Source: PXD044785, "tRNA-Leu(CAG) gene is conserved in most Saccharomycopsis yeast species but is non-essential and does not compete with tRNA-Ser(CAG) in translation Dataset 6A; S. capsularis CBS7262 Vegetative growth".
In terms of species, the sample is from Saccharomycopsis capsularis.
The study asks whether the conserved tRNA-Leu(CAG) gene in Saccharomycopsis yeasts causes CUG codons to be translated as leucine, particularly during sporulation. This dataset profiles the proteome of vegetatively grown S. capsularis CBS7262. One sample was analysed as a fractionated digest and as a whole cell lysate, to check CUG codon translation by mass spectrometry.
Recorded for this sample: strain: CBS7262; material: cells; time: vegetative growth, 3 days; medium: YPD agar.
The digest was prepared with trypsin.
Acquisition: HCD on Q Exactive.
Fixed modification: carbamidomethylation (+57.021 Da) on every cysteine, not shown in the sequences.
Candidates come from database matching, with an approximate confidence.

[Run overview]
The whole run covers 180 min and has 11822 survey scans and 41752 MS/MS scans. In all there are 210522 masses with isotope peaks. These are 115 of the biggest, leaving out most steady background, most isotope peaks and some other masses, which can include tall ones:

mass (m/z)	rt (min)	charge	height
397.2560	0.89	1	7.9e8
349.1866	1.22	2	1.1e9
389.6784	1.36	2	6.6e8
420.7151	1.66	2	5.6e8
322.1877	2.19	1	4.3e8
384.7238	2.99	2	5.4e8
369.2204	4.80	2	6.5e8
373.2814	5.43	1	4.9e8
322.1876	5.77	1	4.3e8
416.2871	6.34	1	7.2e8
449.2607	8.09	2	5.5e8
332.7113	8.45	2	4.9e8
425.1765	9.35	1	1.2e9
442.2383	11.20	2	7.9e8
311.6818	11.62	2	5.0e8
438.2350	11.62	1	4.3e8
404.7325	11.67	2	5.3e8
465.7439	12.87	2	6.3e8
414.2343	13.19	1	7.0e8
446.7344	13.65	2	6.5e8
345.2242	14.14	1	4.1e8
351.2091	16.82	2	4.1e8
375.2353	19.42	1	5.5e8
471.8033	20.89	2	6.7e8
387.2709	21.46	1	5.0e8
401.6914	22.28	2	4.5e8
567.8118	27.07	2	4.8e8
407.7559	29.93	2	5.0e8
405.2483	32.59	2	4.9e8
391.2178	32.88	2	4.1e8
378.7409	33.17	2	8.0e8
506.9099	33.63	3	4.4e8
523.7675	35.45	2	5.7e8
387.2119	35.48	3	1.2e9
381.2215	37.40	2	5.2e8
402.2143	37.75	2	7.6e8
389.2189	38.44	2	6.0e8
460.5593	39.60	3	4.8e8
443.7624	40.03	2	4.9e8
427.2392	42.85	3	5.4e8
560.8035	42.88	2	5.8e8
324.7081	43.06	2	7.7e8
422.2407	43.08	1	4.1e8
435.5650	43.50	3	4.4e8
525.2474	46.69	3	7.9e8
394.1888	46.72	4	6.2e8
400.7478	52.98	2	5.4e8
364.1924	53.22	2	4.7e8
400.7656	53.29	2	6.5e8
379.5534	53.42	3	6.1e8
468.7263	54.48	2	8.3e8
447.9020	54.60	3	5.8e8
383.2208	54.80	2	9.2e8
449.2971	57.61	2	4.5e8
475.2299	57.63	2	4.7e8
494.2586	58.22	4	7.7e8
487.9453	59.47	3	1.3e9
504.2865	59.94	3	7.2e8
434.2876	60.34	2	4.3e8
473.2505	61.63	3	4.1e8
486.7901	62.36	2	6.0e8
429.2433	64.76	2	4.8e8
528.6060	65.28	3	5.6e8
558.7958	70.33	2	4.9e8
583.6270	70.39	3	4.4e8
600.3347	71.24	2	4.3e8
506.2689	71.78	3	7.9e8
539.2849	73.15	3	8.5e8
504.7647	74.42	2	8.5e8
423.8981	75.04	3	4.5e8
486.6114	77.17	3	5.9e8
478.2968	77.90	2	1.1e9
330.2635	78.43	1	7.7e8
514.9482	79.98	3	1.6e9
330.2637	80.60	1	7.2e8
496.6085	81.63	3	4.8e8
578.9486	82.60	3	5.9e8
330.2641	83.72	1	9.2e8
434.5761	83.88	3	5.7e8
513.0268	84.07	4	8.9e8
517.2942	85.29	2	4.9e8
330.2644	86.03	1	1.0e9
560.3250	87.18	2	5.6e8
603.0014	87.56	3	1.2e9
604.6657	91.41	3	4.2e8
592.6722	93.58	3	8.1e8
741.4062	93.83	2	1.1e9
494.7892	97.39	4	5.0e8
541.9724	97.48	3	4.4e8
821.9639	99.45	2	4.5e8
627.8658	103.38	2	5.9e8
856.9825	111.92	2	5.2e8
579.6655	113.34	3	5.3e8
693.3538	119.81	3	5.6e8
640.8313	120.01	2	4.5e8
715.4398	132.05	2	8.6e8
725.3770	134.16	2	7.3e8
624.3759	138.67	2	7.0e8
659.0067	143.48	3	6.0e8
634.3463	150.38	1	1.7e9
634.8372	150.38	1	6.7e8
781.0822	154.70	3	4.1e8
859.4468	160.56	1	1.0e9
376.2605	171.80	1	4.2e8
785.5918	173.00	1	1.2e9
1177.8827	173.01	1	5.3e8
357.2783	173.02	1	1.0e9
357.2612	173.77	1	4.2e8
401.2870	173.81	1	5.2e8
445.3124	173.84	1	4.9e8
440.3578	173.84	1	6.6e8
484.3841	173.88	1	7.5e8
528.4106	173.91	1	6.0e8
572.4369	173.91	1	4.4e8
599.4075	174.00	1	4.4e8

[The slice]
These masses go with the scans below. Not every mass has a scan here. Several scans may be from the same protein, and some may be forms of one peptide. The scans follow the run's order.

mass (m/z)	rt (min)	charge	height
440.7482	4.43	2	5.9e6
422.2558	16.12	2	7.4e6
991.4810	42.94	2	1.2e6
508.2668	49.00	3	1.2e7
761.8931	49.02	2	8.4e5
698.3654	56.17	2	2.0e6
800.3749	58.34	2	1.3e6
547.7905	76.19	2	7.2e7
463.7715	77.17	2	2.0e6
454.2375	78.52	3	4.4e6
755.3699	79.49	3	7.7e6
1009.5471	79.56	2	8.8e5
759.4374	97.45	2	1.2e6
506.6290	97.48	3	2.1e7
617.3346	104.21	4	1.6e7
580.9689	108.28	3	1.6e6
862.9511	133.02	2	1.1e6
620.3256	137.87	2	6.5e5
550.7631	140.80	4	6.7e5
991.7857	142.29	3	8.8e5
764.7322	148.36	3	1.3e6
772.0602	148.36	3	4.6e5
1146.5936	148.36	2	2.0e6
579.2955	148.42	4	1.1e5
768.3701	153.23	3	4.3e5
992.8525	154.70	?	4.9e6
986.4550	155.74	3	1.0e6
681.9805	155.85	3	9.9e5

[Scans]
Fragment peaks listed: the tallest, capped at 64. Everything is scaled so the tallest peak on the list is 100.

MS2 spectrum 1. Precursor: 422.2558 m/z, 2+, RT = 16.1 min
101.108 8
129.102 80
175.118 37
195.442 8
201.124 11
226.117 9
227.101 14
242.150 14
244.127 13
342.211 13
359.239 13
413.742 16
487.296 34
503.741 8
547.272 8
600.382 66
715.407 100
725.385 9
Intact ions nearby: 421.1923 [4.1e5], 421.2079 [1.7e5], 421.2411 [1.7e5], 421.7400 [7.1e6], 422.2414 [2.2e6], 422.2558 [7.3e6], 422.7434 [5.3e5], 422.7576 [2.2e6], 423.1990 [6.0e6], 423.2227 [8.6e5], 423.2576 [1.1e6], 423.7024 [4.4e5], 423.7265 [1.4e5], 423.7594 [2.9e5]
Best match: KDLQLAR, probability 35%; else KDIQIAR, probability 30%; else KDIQLAR, probability 30%
I/L variants: identical fragment masses.
Ion assignments under the best match: 175.118 = y1 | 359.239 = y3 | 487.296 = y4 | 600.382 = y5 | 715.407 = y6 | 244.127 = b2 | 342.211 = y3-NH3 | 226.117 = b2-H2O | 227.101 = b2-NH3 | 101.108 = a1 | 413.742 = prec-NH3++ | 242.150 = internal LQ

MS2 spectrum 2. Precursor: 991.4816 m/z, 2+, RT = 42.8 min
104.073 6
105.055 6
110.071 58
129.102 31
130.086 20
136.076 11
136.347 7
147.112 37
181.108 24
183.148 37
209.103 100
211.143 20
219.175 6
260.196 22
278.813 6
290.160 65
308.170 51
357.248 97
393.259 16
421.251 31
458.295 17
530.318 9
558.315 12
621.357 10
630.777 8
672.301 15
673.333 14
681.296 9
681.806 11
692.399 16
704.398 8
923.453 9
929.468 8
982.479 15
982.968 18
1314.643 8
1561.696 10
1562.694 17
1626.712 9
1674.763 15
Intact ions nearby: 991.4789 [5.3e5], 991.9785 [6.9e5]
Best match: HAVLHDQNSED(+14.02)TYTPLK, probability 45%; else HAVLHDQNSE(+14.02)DTYTPLK, probability 35%
Positional isomers that this scan does not fully resolve.
Ion assignments under the best match: 147.112 = y1 | 260.196 = y2 | 357.248 = y3 | 458.295 = y4 | 621.357 = y5 | 1561.696 = y13 | 1674.763 = y14 | 209.103 = b2 | 308.170 = b3 | 421.251 = b4 | 558.315 = b5 | 673.333 = b6 | 630.777 = b11++ | 681.296 = b12++ | 129.102 = y1-H2O | 130.086 = y1-NH3 | 704.398 = y6-H2O | 290.160 = b3-H2O | 672.301 = b12-H2O++ | 181.108 = a2 | 393.259 = a4 | 530.318 = a5 | 982.479 = prec-H2O++ | 982.968 = prec-NH3++ | 183.148 = internal PL-CO | 211.143 = internal PL | 110.071 = imm H | 136.076 = imm Y | 1562.694 = y13 M+1

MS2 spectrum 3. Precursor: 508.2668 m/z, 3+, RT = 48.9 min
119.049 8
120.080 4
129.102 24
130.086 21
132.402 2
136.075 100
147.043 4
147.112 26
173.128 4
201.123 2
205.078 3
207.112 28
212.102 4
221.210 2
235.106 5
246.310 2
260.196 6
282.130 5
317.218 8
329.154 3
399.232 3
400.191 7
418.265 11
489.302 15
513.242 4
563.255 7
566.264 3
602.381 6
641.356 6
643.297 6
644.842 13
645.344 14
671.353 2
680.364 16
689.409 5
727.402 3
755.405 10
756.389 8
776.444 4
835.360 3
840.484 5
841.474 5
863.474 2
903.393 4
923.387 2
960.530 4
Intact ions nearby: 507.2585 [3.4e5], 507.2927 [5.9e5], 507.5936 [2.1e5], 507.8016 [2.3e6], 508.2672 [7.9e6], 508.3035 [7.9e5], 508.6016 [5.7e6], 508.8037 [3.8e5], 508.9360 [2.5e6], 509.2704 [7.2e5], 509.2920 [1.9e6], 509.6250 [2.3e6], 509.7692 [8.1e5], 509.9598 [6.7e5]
Best match: not identified

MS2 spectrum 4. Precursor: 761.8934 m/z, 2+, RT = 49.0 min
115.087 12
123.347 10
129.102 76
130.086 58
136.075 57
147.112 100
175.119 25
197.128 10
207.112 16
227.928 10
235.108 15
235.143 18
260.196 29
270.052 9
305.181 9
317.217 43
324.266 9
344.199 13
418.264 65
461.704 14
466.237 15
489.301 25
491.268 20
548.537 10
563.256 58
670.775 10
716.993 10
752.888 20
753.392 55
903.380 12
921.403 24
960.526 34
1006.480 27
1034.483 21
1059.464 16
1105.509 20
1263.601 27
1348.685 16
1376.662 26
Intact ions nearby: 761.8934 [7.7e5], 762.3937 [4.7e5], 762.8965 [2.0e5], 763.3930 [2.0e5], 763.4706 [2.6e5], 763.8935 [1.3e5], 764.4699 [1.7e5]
Best match: YAGRDP(+15.99)SASIATGIK, probability 70%
Ion assignments: 147.112 = y1 | 260.196 = y2 | 317.217 = y3 | 418.264 = y4 | 489.301 = y5 | 960.526 = y10 | 235.108 = b2 | 563.256 = b5 | 921.403 = b9 | 1034.483 = b10 | 1105.509 = b11 | 1263.601 = b13 | 1376.662 = b14 | 129.102 = y1-H2O | 130.086 = y1-NH3 | 903.380 = b9-H2O | 207.112 = a2 | 1348.685 = a14 | 752.888 = prec-H2O++ | 753.392 = prec-NH3++ | 136.075 = imm Y

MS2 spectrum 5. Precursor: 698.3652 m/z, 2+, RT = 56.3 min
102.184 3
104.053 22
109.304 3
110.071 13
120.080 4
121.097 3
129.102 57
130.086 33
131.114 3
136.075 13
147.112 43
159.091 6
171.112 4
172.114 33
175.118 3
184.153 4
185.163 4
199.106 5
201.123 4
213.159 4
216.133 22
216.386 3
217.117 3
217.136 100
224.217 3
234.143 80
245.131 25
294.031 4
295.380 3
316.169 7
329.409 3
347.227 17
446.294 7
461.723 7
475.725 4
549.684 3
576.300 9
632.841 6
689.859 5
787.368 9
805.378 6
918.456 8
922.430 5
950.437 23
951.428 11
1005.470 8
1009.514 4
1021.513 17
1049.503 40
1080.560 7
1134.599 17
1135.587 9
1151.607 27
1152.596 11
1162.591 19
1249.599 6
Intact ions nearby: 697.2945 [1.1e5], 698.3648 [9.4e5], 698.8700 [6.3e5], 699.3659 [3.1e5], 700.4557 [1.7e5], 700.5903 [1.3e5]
Best match: MIAADREYVLSK, probability 99%
Ion assignments: 147.112 = y1 | 234.143 = y2 | 347.227 = y3 | 446.294 = y4 | 1009.514 = y8 | 1080.560 = y9 | 1151.607 = y10 | 576.300 = y10++ | 632.841 = y11++ | 245.131 = b2 | 316.169 = b3 | 787.368 = b7 | 950.437 = b8 | 475.725 = b8++ | 1049.503 = b9 | 1162.591 = b10 | 1249.599 = b11 | 129.102 = y1-H2O | 130.086 = y1-NH3 | 216.133 = y2-H2O | 217.117 = y2-NH3 | 217.136 = a2 | 1021.513 = a9 | 1134.599 = a10 | 689.859 = prec-NH3++ | 185.163 = internal VL-CO | 201.123 = internal LS | 213.159 = internal VL | 104.053 = imm M | 136.075 = imm Y

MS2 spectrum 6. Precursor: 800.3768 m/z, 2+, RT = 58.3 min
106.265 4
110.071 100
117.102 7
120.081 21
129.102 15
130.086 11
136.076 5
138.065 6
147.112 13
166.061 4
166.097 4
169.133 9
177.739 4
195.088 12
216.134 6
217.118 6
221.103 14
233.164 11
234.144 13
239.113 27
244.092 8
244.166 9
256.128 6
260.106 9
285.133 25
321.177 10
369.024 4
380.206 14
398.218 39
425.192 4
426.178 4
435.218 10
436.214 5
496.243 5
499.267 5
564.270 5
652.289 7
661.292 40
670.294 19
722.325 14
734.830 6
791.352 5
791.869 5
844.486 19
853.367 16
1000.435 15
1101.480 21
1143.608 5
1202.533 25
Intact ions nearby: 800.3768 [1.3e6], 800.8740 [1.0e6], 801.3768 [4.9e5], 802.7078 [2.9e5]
Best match: no reliable match

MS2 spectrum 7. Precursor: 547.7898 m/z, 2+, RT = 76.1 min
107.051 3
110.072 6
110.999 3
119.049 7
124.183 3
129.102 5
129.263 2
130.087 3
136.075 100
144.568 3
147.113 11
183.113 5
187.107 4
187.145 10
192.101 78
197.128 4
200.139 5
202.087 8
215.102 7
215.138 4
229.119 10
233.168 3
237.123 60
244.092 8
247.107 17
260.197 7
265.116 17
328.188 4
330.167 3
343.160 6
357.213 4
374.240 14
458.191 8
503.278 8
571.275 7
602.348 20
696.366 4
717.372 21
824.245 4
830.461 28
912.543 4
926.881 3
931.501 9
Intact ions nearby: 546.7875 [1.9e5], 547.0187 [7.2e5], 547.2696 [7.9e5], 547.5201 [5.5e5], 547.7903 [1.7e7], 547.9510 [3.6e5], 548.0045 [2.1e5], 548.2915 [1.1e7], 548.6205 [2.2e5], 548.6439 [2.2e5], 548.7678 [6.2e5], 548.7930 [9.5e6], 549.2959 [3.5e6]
Best match: YTLDVENIK, probability 99%
Ion assignments: 147.113 = y1 | 260.197 = y2 | 374.240 = y3 | 503.278 = y4 | 602.348 = y5 | 717.372 = y6 | 830.461 = y7 | 931.501 = y8 | 265.116 = b2 | 129.102 = y1-H2O | 130.087 = y1-NH3 | 357.213 = y3-NH3 | 247.107 = b2-H2O | 237.123 = a2 | 187.107 = internal DV-CO | 187.145 = internal TL-CO | 197.128 = internal TL-H2O | 215.102 = internal DV | 215.138 = internal TL | 229.119 = internal LD | 244.092 = internal EN | 330.167 = internal TLD | 343.160 = internal VEN | 136.075 = imm Y

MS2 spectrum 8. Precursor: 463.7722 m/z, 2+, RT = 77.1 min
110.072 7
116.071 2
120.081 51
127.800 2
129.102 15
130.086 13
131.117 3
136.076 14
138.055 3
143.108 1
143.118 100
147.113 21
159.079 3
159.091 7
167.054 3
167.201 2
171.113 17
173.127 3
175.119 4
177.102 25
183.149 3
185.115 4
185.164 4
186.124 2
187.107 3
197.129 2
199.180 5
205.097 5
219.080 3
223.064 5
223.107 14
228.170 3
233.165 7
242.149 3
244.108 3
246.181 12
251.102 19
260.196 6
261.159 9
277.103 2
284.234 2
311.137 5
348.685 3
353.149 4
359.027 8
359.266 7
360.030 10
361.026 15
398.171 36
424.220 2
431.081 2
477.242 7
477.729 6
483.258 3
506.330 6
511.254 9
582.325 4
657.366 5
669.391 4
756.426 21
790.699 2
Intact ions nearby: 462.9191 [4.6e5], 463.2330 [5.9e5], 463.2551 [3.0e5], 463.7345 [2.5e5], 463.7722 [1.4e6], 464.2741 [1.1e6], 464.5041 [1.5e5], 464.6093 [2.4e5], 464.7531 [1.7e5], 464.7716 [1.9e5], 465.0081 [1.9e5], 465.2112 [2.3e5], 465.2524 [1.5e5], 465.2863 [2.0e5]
Best match: AVSYFLVK, probability 95%
Ion assignments: 147.113 = y1 | 246.181 = y2 | 359.266 = y3 | 506.330 = y4 | 669.391 = y5 | 756.426 = y6 | 171.113 = b2 | 129.102 = y1-H2O | 130.086 = y1-NH3 | 228.170 = y2-H2O | 143.118 = a2 | 187.107 = internal VS | 223.107 = internal SY-CO | 233.165 = internal FL-CO | 251.102 = internal SY | 261.159 = internal FL | 311.137 = internal YF | 398.171 = internal SYF | 424.220 = internal YFL | 511.254 = internal SYFL | 120.081 = imm F | 136.076 = imm Y

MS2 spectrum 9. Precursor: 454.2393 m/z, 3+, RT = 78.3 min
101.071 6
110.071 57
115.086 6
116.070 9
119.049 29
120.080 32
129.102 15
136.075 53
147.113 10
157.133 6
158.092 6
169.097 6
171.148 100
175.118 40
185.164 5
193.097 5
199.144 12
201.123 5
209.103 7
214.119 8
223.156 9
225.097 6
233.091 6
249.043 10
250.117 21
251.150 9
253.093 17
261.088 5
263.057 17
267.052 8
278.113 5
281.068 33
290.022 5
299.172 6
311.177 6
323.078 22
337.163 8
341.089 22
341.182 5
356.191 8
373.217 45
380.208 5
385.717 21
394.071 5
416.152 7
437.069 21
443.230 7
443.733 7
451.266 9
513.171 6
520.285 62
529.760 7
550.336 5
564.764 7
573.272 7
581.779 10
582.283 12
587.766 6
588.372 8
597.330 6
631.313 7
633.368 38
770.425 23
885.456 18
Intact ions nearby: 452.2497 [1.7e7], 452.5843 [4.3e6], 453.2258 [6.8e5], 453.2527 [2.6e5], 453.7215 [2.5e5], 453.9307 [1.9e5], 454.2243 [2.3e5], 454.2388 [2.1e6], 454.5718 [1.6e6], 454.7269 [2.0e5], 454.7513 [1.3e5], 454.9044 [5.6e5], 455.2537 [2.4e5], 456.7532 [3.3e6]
Best match: VVNYN(+0.98)HLFPTR, probability 98%
Ion assignments: 175.118 = y1 | 373.217 = y3 | 520.285 = y4 | 633.368 = y5 | 770.425 = y6 | 385.717 = y6++ | 885.456 = y7 | 443.230 = y7++ | 581.779 = y9++ | 631.313 = y10++ | 199.144 = b2 | 158.092 = y1-NH3 | 356.191 = y3-NH3 | 171.148 = a2 | 214.119 = internal VN | 223.156 = internal HL-CO | 225.097 = internal N(+0.98)H-CO | 250.117 = internal NY-CO | 251.150 = internal HL | 253.093 = internal N(+0.98)H | 278.113 = internal NY | 416.152 = internal YN(+0.98)H | 110.071 = imm H | 120.080 = imm F | 136.075 = imm Y | 443.733 = y7++ M+1 | 582.283 = y9++ M+1

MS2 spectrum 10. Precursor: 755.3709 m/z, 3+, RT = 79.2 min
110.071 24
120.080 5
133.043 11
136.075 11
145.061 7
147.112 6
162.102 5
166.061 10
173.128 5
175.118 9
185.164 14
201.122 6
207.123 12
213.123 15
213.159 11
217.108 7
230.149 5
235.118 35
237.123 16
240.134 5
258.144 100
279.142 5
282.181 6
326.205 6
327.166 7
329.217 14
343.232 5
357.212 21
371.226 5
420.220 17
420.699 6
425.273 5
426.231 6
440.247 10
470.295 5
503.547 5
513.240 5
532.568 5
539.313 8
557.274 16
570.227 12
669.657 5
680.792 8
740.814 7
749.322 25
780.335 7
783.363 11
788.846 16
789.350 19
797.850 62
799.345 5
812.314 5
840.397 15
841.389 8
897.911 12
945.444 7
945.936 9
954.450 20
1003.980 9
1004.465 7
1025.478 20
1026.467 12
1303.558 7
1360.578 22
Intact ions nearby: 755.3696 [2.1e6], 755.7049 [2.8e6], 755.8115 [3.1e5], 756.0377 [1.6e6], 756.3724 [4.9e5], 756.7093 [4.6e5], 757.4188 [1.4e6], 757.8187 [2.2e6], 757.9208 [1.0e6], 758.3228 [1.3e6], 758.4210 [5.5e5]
Best match: SGLVLSLPHGYDGQGPEHSSAR, probability 99%
Ion assignments: 175.118 = y1 | 420.220 = y4 | 557.274 = y5 | 279.142 = y5++ | 783.363 = y7 | 840.397 = y8 | 420.699 = y8++ | 1025.478 = y10 | 513.240 = y10++ | 1303.558 = y12 | 1360.578 = y13 | 680.792 = y13++ | 749.322 = y14++ | 797.850 = y15++ | 897.911 = y17++ | 954.450 = y18++ | 1003.980 = y19++ | 669.657 = y19+++ | 145.061 = b2 | 258.144 = b3 | 357.212 = b4 | 470.295 = b5 | 740.814 = y14-NH3++ | 788.846 = y15-H2O++ | 789.350 = y15-NH3++ | 945.444 = y18-H2O++ | 945.936 = y18-NH3++ | 240.134 = b3-H2O | 539.313 = b6-H2O | 230.149 = a3 | 329.217 = a4 | 173.128 = internal LS-CO | 185.164 = internal LV-CO | 201.122 = internal LS | 207.123 = internal PH-CO | 213.159 = internal LV | 235.118 = internal PH | 570.227 = internal PHGYD | 110.071 = imm H | 136.075 = imm Y

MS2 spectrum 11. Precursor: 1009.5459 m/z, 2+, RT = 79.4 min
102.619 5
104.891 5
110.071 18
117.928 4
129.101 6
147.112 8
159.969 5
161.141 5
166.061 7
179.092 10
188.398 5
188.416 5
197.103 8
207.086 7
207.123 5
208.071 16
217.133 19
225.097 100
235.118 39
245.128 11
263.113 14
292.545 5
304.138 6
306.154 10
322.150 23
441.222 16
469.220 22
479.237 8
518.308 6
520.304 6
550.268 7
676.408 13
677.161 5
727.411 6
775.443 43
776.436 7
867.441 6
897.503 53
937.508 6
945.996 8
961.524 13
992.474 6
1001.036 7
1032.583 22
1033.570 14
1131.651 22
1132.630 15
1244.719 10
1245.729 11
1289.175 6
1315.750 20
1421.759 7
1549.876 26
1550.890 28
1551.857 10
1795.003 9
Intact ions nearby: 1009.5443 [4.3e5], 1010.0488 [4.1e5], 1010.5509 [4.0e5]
Best match: unassigned

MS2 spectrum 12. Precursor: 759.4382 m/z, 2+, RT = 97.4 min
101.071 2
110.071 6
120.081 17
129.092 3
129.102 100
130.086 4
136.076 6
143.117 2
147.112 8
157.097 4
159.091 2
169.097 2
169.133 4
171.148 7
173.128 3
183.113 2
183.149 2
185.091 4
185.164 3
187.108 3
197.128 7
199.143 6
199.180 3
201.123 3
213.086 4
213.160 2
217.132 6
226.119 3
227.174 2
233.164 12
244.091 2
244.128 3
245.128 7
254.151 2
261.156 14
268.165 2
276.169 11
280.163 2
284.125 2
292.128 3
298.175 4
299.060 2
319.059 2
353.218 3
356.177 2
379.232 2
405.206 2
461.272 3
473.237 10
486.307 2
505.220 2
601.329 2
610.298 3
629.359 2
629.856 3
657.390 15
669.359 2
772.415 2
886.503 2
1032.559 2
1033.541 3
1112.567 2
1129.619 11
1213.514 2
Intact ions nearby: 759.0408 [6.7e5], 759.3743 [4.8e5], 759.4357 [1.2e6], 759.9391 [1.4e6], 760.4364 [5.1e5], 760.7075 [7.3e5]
Best match: LFKPFLDPVTVNK, probability 99%
Ion assignments: 147.112 = y1 | 461.272 = y4 | 657.390 = y6 | 772.415 = y7 | 1032.559 = y9 | 1129.619 = y10 | 261.156 = b2 | 486.307 = b4 | 629.359 = b11++ | 129.102 = y1-H2O | 130.086 = y1-NH3 | 244.128 = y2-NH3 | 233.164 = a2 | 280.163 = internal PVT-H2O | 298.175 = internal PVT | 473.237 = internal PFLD | 669.359 = internal PFLDPV | 120.081 = imm F | 629.856 = b11++ M+1

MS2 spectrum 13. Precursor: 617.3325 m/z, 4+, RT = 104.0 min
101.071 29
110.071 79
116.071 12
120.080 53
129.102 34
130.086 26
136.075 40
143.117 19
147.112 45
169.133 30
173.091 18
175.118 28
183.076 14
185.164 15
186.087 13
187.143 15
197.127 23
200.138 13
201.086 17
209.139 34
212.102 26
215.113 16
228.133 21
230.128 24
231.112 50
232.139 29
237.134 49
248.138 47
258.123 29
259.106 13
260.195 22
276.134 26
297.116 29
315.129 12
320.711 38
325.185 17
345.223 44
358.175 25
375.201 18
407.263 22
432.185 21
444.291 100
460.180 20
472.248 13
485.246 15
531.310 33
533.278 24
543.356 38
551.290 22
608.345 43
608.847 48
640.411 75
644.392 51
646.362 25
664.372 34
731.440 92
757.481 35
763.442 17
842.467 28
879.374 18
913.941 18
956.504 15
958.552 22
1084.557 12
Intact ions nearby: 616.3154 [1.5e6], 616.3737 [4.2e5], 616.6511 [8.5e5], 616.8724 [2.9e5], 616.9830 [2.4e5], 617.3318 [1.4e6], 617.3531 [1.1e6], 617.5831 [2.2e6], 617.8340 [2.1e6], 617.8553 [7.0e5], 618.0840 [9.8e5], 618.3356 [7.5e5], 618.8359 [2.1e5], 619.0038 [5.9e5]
Best match: HVNLSLVANPSHLEAEDPVVLGR, probability 99%
Ion assignments: 175.118 = y1 | 232.139 = y2 | 345.223 = y3 | 444.291 = y4 | 543.356 = y5 | 640.411 = y6 | 320.711 = y6++ | 1084.557 = y10 | 237.134 = b2 | 551.290 = b5 | 664.372 = b6 | 763.442 = b7 | 215.113 = y2-NH3 | 533.278 = b5-H2O | 646.362 = b6-H2O | 209.139 = a2 | 110.071 = imm H

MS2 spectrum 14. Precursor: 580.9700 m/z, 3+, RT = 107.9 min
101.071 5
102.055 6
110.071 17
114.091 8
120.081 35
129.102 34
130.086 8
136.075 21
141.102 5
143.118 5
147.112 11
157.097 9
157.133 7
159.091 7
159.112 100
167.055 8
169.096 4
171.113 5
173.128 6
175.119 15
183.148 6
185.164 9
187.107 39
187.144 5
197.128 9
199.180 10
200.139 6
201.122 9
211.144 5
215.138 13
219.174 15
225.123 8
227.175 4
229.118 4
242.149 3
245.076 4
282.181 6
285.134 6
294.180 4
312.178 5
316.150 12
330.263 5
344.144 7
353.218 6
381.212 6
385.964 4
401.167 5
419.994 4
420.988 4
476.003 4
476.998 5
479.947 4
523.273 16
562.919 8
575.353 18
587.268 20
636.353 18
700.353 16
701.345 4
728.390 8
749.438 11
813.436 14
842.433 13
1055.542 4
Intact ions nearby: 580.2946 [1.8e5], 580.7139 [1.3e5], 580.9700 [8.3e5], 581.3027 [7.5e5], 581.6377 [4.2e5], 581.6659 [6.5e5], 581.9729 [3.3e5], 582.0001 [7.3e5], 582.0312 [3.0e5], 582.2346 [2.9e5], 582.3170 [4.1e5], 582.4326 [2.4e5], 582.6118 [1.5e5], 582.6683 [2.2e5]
Best match: SVELGVEDVIIGM(+15.99)AHR, probability 90%
Ion assignments: 175.119 = y1 | 312.178 = y2 | 587.268 = y5 | 700.353 = y6 | 813.436 = y7 | 187.107 = b2 | 316.150 = b3 | 523.273 = y5-CH4SO | 636.353 = y6-CH4SO | 749.438 = y7-CH4SO | 169.096 = b2-H2O | 159.112 = a2 | 344.144 = internal VED | 401.167 = internal GVED | 102.055 = imm E | 110.071 = imm H

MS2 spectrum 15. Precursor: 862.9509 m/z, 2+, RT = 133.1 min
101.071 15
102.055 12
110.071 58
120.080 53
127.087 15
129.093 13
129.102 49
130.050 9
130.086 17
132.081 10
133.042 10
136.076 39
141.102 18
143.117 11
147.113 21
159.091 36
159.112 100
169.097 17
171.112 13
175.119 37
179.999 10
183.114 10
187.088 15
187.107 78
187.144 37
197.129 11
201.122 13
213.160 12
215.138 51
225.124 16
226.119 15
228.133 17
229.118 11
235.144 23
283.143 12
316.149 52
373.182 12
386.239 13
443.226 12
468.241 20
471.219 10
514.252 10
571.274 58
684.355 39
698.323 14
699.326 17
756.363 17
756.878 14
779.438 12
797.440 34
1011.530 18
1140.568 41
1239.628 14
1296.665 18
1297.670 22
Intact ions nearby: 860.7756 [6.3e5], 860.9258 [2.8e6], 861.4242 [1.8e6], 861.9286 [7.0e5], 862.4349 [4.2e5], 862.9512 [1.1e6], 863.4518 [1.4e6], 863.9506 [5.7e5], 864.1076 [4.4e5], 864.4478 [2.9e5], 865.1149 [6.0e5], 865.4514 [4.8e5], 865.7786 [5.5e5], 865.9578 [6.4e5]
Against scan 14, this peptide measures about 16.00 Da lighter. Recurring here: that scan's b2, b3 and y1. Moved by the same mass: that scan's y5 to 571.274, y6 to 684.355, y7 to 797.440.
Best match: SVELGVEDVIIGMAHR, probability 99%
Ion assignments: 175.119 = y1 | 514.252 = y4 | 571.274 = y5 | 684.355 = y6 | 797.440 = y7 | 1011.530 = y9 | 1140.568 = y10 | 1239.628 = y11 | 1296.665 = y12 | 187.107 = b2 | 316.149 = b3 | 169.097 = b2-H2O | 468.241 = b5-H2O | 159.112 = a2 | 143.117 = internal LG-CO | 171.112 = internal LG | 201.122 = internal VE-CO | 213.160 = internal VI | 229.118 = internal VE | 102.055 = imm E | 110.071 = imm H | 1297.670 = y12 M+1

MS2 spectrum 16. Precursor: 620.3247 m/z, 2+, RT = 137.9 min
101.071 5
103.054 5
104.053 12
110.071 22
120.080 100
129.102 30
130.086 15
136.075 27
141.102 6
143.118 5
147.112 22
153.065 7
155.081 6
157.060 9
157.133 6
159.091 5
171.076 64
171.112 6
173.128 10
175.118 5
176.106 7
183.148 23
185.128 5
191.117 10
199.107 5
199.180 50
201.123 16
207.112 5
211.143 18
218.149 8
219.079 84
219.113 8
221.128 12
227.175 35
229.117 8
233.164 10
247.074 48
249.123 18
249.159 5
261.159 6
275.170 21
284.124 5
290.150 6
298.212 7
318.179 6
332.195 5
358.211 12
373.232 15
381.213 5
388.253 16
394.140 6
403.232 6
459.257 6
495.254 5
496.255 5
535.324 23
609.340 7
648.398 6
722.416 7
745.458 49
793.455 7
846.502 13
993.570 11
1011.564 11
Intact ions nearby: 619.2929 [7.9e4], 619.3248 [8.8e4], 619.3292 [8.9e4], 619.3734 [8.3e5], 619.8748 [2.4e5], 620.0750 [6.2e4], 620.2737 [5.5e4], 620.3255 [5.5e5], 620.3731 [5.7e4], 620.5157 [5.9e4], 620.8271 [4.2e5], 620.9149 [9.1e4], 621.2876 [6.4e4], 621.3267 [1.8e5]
Best match: DMFTPIFLGAK, probability 99%
Ion assignments: 147.112 = y1 | 218.149 = y2 | 275.170 = y3 | 388.253 = y4 | 535.324 = y5 | 648.398 = y6 | 745.458 = y7 | 373.232 = y7++ | 846.502 = y8 | 993.570 = y9 | 247.074 = b2 | 394.140 = b3 | 129.102 = y1-H2O | 130.086 = y1-NH3 | 201.123 = y2-NH3 | 219.079 = a2 | 143.118 = internal LG-CO | 171.112 = internal LG | 183.148 = internal PI-CO | 199.107 = internal TP | 211.143 = internal PI | 221.128 = internal FT-CO | 233.164 = internal IF-CO | 249.123 = internal FT | 261.159 = internal IF | 318.179 = internal FLG | 358.211 = internal PIF | 459.257 = internal FTPI | 104.053 = imm M | 120.080 = imm F

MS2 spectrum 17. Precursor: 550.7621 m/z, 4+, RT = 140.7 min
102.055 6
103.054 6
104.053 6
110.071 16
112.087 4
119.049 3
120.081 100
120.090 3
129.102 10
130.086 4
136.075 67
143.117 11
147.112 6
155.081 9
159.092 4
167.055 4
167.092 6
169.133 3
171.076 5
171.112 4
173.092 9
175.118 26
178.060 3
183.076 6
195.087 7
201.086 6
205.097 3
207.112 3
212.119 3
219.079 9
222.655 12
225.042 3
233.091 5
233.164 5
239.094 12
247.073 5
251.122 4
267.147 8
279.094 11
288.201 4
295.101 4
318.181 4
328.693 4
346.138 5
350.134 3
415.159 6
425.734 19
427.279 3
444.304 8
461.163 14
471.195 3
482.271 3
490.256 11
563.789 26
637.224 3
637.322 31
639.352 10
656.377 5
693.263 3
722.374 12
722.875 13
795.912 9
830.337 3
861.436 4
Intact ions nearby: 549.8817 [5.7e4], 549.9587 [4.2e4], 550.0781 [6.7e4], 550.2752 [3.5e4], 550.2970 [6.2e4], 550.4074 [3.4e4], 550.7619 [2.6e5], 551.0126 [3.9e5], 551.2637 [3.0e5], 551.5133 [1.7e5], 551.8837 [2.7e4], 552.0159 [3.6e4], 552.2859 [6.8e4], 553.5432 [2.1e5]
Best match: EAYDMFGIFFEGHPDLRR, probability 99%
Ion assignments: 175.118 = y1 | 444.304 = y3 | 222.655 = y3++ | 656.377 = y5 | 328.693 = y5++ | 425.734 = y7++ | 490.256 = y8++ | 563.789 = y9++ | 637.322 = y10++ | 722.374 = y12++ | 795.912 = y13++ | 861.436 = y14++ | 201.086 = b2 | 427.279 = y3-NH3 | 639.352 = y5-NH3 | 183.076 = b2-H2O | 346.138 = b3-H2O | 461.163 = b4-H2O | 102.055 = a1 | 173.092 = a2 | 143.117 = internal GI-CO | 167.092 = internal GH-CO | 171.112 = internal GI | 195.087 = internal GH | 205.097 = internal FG | 219.079 = internal DM-CO | 247.073 = internal DM | 318.181 = internal FGI | 350.134 = internal AYD | 471.195 = internal FEGH | 482.271 = internal PDLR | 104.053 = imm M | 110.071 = imm H | 112.087 = imm R-NH3 | 120.081 = imm F | 136.075 = imm Y | 722.875 = y12++ M+1

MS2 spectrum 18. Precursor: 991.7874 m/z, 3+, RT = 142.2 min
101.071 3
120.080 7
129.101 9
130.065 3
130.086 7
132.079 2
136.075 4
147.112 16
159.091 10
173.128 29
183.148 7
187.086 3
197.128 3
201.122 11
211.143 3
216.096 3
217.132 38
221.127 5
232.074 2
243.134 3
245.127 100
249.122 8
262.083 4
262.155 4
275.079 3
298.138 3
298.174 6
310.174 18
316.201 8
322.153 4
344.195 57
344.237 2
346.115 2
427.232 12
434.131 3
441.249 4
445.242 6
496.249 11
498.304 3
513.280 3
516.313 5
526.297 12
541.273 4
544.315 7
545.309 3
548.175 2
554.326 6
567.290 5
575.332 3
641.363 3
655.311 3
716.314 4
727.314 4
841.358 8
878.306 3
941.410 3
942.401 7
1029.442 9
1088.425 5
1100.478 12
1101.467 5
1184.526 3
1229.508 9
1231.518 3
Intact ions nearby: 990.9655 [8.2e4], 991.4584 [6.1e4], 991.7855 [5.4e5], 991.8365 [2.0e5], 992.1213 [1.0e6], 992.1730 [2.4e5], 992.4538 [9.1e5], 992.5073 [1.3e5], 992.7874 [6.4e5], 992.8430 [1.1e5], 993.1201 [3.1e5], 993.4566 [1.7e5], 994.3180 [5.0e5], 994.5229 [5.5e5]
Best match: TVPFVPISGWNGDNM(+15.99)IEASTNCAWYK, probability 65%; else TVPFVPISGW(+15.99)NGDNMIEASTNCAWYK, probability 5%
Positional isomers that this scan does not fully resolve.
Ion assignments under the best match: 147.112 = y1 | 310.174 = y2 | 496.249 = y3 | 567.290 = y4 | 727.314 = y5 | 841.358 = y6 | 942.401 = y7 | 1029.442 = y8 | 1100.478 = y9 | 1229.508 = y10 | 201.122 = b2 | 298.174 = b3 | 445.242 = b4 | 544.315 = b5 | 641.363 = b6 | 129.101 = y1-H2O | 130.086 = y1-NH3 | 427.232 = b4-H2O | 526.297 = b5-H2O | 173.128 = a2 | 516.313 = a5 | 344.195 = internal VPF | 346.115 = internal NCA | 434.131 = internal GDNM(+15.99) | 441.249 = internal PFVP | 541.273 = internal PISGW | 120.080 = imm F | 136.075 = imm Y | 159.091 = imm W

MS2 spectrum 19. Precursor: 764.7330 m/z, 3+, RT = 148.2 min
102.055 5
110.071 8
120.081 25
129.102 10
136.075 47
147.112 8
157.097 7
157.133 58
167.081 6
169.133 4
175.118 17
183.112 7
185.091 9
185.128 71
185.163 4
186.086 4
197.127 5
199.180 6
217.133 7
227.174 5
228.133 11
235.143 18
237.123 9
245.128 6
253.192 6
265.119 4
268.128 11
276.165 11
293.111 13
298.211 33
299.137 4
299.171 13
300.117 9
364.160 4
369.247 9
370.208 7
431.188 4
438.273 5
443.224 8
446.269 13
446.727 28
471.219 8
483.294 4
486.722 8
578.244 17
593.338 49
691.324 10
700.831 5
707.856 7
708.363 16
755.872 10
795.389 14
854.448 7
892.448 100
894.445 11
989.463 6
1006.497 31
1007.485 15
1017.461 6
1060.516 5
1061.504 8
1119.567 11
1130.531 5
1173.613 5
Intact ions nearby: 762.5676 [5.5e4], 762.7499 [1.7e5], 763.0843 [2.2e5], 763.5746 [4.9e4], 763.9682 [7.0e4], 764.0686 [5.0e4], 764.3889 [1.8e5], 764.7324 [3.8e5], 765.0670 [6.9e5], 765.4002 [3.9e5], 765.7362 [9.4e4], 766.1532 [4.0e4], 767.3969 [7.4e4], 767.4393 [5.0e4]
Best match: AILANPSTYEILNPSDFGLTR, probability 99%
Ion assignments: 175.118 = y1 | 276.165 = y2 | 446.269 = y4 | 593.338 = y5 | 708.363 = y6 | 795.389 = y7 | 892.448 = y8 | 446.727 = y8++ | 1006.497 = y9 | 1119.567 = y10 | 185.128 = b2 | 298.211 = b3 | 369.247 = b4 | 483.294 = b5 | 1060.516 = b10 | 1173.613 = b11 | 989.463 = y9-NH3 | 157.133 = a2 | 157.097 = internal PS-CO | 167.081 = internal PS-H2O | 185.091 = internal PS | 186.086 = internal AN | 199.180 = internal IL-CO | 227.174 = internal IL | 228.133 = internal LN | 237.123 = internal TY-CO | 265.119 = internal TY | 293.111 = internal YE | 299.171 = internal LAN | 300.117 = internal PSD | 438.273 = internal ILNP | 578.244 = internal PSTYE | 691.324 = internal PSTYEI | 102.055 = imm E | 120.081 = imm F | 136.075 = imm Y

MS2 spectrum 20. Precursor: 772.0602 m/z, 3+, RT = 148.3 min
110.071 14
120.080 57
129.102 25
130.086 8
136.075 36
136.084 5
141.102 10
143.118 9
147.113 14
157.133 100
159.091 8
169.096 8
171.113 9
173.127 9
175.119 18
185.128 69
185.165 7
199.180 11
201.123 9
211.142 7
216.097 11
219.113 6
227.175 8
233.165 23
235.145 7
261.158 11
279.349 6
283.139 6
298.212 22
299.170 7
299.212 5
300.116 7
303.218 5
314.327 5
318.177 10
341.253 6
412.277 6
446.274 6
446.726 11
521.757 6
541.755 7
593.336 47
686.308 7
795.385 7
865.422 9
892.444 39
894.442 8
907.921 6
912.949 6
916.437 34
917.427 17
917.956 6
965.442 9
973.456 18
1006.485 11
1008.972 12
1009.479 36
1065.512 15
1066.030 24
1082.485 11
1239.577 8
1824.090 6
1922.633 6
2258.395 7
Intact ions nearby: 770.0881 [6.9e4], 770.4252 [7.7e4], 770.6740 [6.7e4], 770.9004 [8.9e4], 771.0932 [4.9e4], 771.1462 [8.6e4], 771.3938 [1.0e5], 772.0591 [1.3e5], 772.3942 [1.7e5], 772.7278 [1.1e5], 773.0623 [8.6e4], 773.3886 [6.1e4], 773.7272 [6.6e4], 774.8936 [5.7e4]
Relative to scan 19, this peptide measures about 21.98 Da heavier. The peaks in common include scan 19's b3, y1, y4, y5, y7, y8, y8++ and y9. Shifted by that mass: that scan's b10 to 1082.485.
Best match: AILANPSTYEILNPSDFGLTR + a sodium ion in place of a proton (+21.982 Da) (site open), probability 90%
Ion assignments: 175.119 = y1 | 446.274 = y4 | 593.336 = y5 | 795.385 = y7 | 892.444 = y8 | 446.726 = y8++ | 1006.485 = y9 | 916.437 = y16++ | 973.456 = y17++ | 1008.972 = y18++ | 1065.512 = y19++ | 185.128 = b2 | 298.212 = b3 | 1082.485 = b10 | 907.921 = y16-NH3++ | 157.133 = a2 | 143.118 = internal GL-CO | 171.113 = internal GL | 199.180 = internal IL-CO | 227.175 = internal IL | 283.139 = internal ANP | 299.170 = internal LAN | 300.116 = internal PSD | 318.177 = internal FGL | 120.080 = imm F | 136.075 = imm Y

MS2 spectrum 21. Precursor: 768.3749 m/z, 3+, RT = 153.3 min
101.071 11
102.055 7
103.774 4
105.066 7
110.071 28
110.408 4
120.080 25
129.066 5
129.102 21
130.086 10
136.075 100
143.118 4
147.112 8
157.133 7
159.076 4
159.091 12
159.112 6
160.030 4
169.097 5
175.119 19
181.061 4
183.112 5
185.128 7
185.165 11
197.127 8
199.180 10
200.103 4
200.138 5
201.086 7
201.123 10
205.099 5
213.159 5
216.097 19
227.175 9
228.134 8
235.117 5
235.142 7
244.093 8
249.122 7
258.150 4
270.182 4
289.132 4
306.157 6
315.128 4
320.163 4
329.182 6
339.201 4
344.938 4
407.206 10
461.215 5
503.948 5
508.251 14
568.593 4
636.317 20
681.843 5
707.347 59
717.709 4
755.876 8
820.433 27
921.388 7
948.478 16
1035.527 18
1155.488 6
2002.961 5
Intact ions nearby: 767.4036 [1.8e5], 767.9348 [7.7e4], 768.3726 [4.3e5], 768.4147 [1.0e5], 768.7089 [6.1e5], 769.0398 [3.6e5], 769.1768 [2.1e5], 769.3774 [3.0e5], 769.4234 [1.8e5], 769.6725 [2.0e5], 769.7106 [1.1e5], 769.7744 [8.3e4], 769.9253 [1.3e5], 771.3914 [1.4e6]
Best match: ASYGVEDAQYAISQLAQTTMR, probability 99%
Ion assignments: 175.119 = y1 | 306.157 = y2 | 407.206 = y3 | 508.251 = y4 | 636.317 = y5 | 707.347 = y6 | 820.433 = y7 | 948.478 = y8 | 1035.527 = y9 | 755.876 = y13++ | 159.076 = b2 | 921.388 = b9 | 1155.488 = b11 | 289.132 = y2-NH3 | 157.133 = internal AI-CO | 183.112 = internal IS-H2O | 185.128 = internal AI | 200.103 = internal AQ | 201.123 = internal IS | 216.097 = internal SQ | 315.128 = internal DAQ | 329.182 = internal ISQ | 101.071 = imm Q | 102.055 = imm E | 136.075 = imm Y

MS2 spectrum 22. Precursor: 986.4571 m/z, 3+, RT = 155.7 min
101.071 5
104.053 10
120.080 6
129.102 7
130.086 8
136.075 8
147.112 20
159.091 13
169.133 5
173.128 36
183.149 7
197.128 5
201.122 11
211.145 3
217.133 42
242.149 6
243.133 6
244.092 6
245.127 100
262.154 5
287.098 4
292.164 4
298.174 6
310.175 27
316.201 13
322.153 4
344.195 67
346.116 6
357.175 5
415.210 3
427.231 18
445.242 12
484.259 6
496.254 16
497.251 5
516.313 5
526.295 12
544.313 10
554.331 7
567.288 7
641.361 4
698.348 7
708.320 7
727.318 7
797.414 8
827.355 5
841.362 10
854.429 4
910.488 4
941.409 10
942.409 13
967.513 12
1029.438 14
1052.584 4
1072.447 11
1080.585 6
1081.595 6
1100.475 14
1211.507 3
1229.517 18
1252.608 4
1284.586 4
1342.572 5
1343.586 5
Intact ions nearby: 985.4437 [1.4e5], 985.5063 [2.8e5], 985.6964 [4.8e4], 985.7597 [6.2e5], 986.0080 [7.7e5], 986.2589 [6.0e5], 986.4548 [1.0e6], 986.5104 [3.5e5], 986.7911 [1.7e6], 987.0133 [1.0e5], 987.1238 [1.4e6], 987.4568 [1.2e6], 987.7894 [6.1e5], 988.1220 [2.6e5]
Best match: TVPFVPISGWNGDNMIEASTNCAWYK, probability 75%
Ion assignments: 147.112 = y1 | 310.175 = y2 | 496.254 = y3 | 567.288 = y4 | 727.318 = y5 | 841.362 = y6 | 942.409 = y7 | 1029.438 = y8 | 1100.475 = y9 | 1229.517 = y10 | 201.122 = b2 | 298.174 = b3 | 445.242 = b4 | 544.313 = b5 | 641.361 = b6 | 129.102 = y1-H2O | 130.086 = y1-NH3 | 292.164 = y2-H2O | 1211.507 = y10-H2O | 427.231 = b4-H2O | 526.295 = b5-H2O | 173.128 = a2 | 516.313 = a5 | 169.133 = internal VP-CO | 183.149 = internal PI-CO | 197.128 = internal VP | 211.145 = internal PI | 217.133 = internal PF-CO | 243.133 = internal IE | 245.127 = internal PF | 287.098 = internal NGD | 344.195 = internal VPF | 346.116 = internal NCA | 554.331 = internal PFVPI | 104.053 = imm M | 120.080 = imm F | 136.075 = imm Y | 159.091 = imm W

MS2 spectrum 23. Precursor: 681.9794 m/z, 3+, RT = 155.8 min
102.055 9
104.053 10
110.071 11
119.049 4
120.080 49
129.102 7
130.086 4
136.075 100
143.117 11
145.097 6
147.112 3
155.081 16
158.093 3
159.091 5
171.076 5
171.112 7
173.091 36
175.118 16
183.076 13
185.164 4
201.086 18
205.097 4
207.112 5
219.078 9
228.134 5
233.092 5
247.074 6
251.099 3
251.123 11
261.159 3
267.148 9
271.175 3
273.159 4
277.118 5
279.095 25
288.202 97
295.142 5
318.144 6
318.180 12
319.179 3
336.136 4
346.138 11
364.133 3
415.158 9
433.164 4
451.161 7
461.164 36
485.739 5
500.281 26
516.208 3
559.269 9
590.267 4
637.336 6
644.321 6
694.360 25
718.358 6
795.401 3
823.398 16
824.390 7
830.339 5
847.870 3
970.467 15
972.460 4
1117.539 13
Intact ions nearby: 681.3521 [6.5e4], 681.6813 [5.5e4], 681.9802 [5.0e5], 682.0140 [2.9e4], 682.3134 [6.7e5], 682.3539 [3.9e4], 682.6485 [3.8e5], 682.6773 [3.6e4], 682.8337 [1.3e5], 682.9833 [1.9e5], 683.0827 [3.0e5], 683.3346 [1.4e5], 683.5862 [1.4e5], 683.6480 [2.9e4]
Relative to scan 17, the neutral mass is about 156.10 Da lighter. Recurring here: scan 17's b2 and y1. Shifted by that mass, divided by the ion's charge: scan 17's y3 to 288.202 (y2 here), y5 to 500.281 (y4 here), y9++ to 485.739 (y8++ here), y10++ to 559.269 (y9++ here), y12++ to 644.321 (y11++ here).
Best match: EAYDMFGIFFEGHPDLR, probability 99%
Ion assignments: 175.118 = y1 | 288.202 = y2 | 500.281 = y4 | 637.336 = y5 | 694.360 = y6 | 823.398 = y7 | 970.467 = y8 | 485.739 = y8++ | 1117.539 = y9 | 559.269 = y9++ | 644.321 = y11++ | 201.086 = b2 | 158.093 = y1-NH3 | 271.175 = y2-NH3 | 183.076 = b2-H2O | 346.138 = b3-H2O | 461.164 = b4-H2O | 102.055 = a1 | 173.091 = a2 | 143.117 = internal GI-CO | 171.112 = internal GI | 205.097 = internal FG | 219.078 = internal DM-CO | 247.074 = internal DM | 261.159 = internal IF | 267.148 = internal FF-CO | 277.118 = internal FE | 279.095 = internal YD | 295.142 = internal FF | 318.180 = internal FGI | 336.136 = internal MFG | 451.161 = internal DMFG | 104.053 = imm M | 110.071 = imm H | 120.080 = imm F | 136.075 = imm Y

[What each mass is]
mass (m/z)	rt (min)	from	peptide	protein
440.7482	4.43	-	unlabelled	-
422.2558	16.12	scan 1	KDLQLAR (I or L uncertain)	Histone H3 (A0AAV5QP93)
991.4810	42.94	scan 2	HAVLHDQNSED(+14.02)TYTPLK (only a guess)	2-oxoglutarate dehydrogenase, mitochondrial (A0AAV5QVJ2), if the peptide is right
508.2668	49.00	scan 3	unlabelled	-
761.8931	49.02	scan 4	YAGRDP(+15.99)SASIATGIK (uncertain)	2-oxoglutarate dehydrogenase, mitochondrial (A0AAV5QVJ2), if the peptide is right
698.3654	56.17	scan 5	MIAADREYVLSK	homocitrate synthase (A0AAV5QDG0)
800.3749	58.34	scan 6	unlabelled	-
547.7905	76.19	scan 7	YTLDVENIK	Ribosomal 60S subunit protein L27A (A0AAV5QKB6)
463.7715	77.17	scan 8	AVSYFLVK	Alpha-aminoadipate reductase (A0AAV5QI91)
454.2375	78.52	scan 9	VVNYN(+0.98)HLFPTR	Ribosomal 60S subunit protein L27A (A0AAV5QKB6)
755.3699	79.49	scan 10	SGLVLSLPHGYDGQGPEHSSAR	2-oxoglutarate dehydrogenase, mitochondrial (A0AAV5QVJ2)
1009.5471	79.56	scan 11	unlabelled	-
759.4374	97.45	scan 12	LFKPFLDPVTVNK	Phosphatidylinositol/phosphatidylcholine transfer protein (A0AAV5QTL2)
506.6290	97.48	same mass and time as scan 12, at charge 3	LFKPFLDPVTVNK	Phosphatidylinositol/phosphatidylcholine transfer protein (A0AAV5QTL2)
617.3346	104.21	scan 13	HVNLSLVANPSHLEAEDPVVLGR	2-oxoglutarate dehydrogenase, mitochondrial (A0AAV5QVJ2)
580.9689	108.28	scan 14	SVELGVEDVIIGM(+15.99)AHR	2-oxoglutarate dehydrogenase, mitochondrial (A0AAV5QVJ2)
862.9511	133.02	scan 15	SVELGVEDVIIGMAHR	2-oxoglutarate dehydrogenase, mitochondrial (A0AAV5QVJ2)
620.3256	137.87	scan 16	DMFTPIFLGAK	Alpha-aminoadipate reductase (A0AAV5QI91)
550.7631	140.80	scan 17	EAYDMFGIFFEGHPDLRR	NADH:ubiquinone oxidoreductase 30kDa subunit domain-containing protein (A0AAV5QKX6)
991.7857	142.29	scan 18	TVPFVPISGWNGDNM(+15.99)IEASTNCAWYK (uncertain)	-
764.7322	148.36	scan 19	AILANPSTYEILNPSDFGLTR	homocitrate synthase (A0AAV5QDG0)
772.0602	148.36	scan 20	AILANPSTYEILNPSDFGLTR with a sodium ion in place of a proton (+21.982 Da); the site is not settled	homocitrate synthase (A0AAV5QDG0)
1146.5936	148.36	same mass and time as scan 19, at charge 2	AILANPSTYEILNPSDFGLTR	homocitrate synthase (A0AAV5QDG0)
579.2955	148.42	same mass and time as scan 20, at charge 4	AILANPSTYEILNPSDFGLTR with a sodium ion in place of a proton (+21.982 Da); the site is not settled	homocitrate synthase (A0AAV5QDG0)
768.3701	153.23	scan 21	ASYGVEDAQYAISQLAQTTMR	Band 7 domain-containing protein (A0AAV5QSW7)
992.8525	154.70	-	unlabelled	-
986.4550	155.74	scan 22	TVPFVPISGWNGDNMIEASTNCAWYK (uncertain)	-
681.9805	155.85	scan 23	EAYDMFGIFFEGHPDLR	NADH:ubiquinone oxidoreductase 30kDa subunit domain-containing protein (A0AAV5QKX6)

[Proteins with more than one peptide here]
- Scans 5, 19 and 20: 2 peptides of homocitrate synthase (DASC09_000470, A0AAV5QDG0, Saccharomycopsis crataegensis). These scans cover residues 275-286 and 329-349 of its 441 residues.
- Scans 7 and 9: 2 peptides of Ribosomal 60S subunit protein L27A (DASC09_023840, A0AAV5QKB6, Saccharomycopsis crataegensis). These scans cover residues 74-93 of its 136 residues.
- Scans 8 and 16: 2 peptides of Alpha-aminoadipate reductase (DASC09_018880, A0AAV5QI91, Saccharomycopsis crataegensis). These scans cover residues 441-451 and 538-545 of its 1378 residues.
- Scans 10, 13, 14 and 15: 3 peptides of 2-oxoglutarate dehydrogenase, mitochondrial (DASC09_060480, A0AAV5QVJ2, Saccharomycopsis crataegensis). These scans cover residues 286-301, 352-374 and 761-782 of its 1008 residues. Scans 2 and 4 may belong here too.
- Scans 17 and 23: 2 peptides of NADH:ubiquinone oxidoreductase 30kDa subunit domain-containing protein (DASC09_026890, A0AAV5QKX6, Saccharomycopsis crataegensis). These scans cover residues 185-202 of its 288 residues.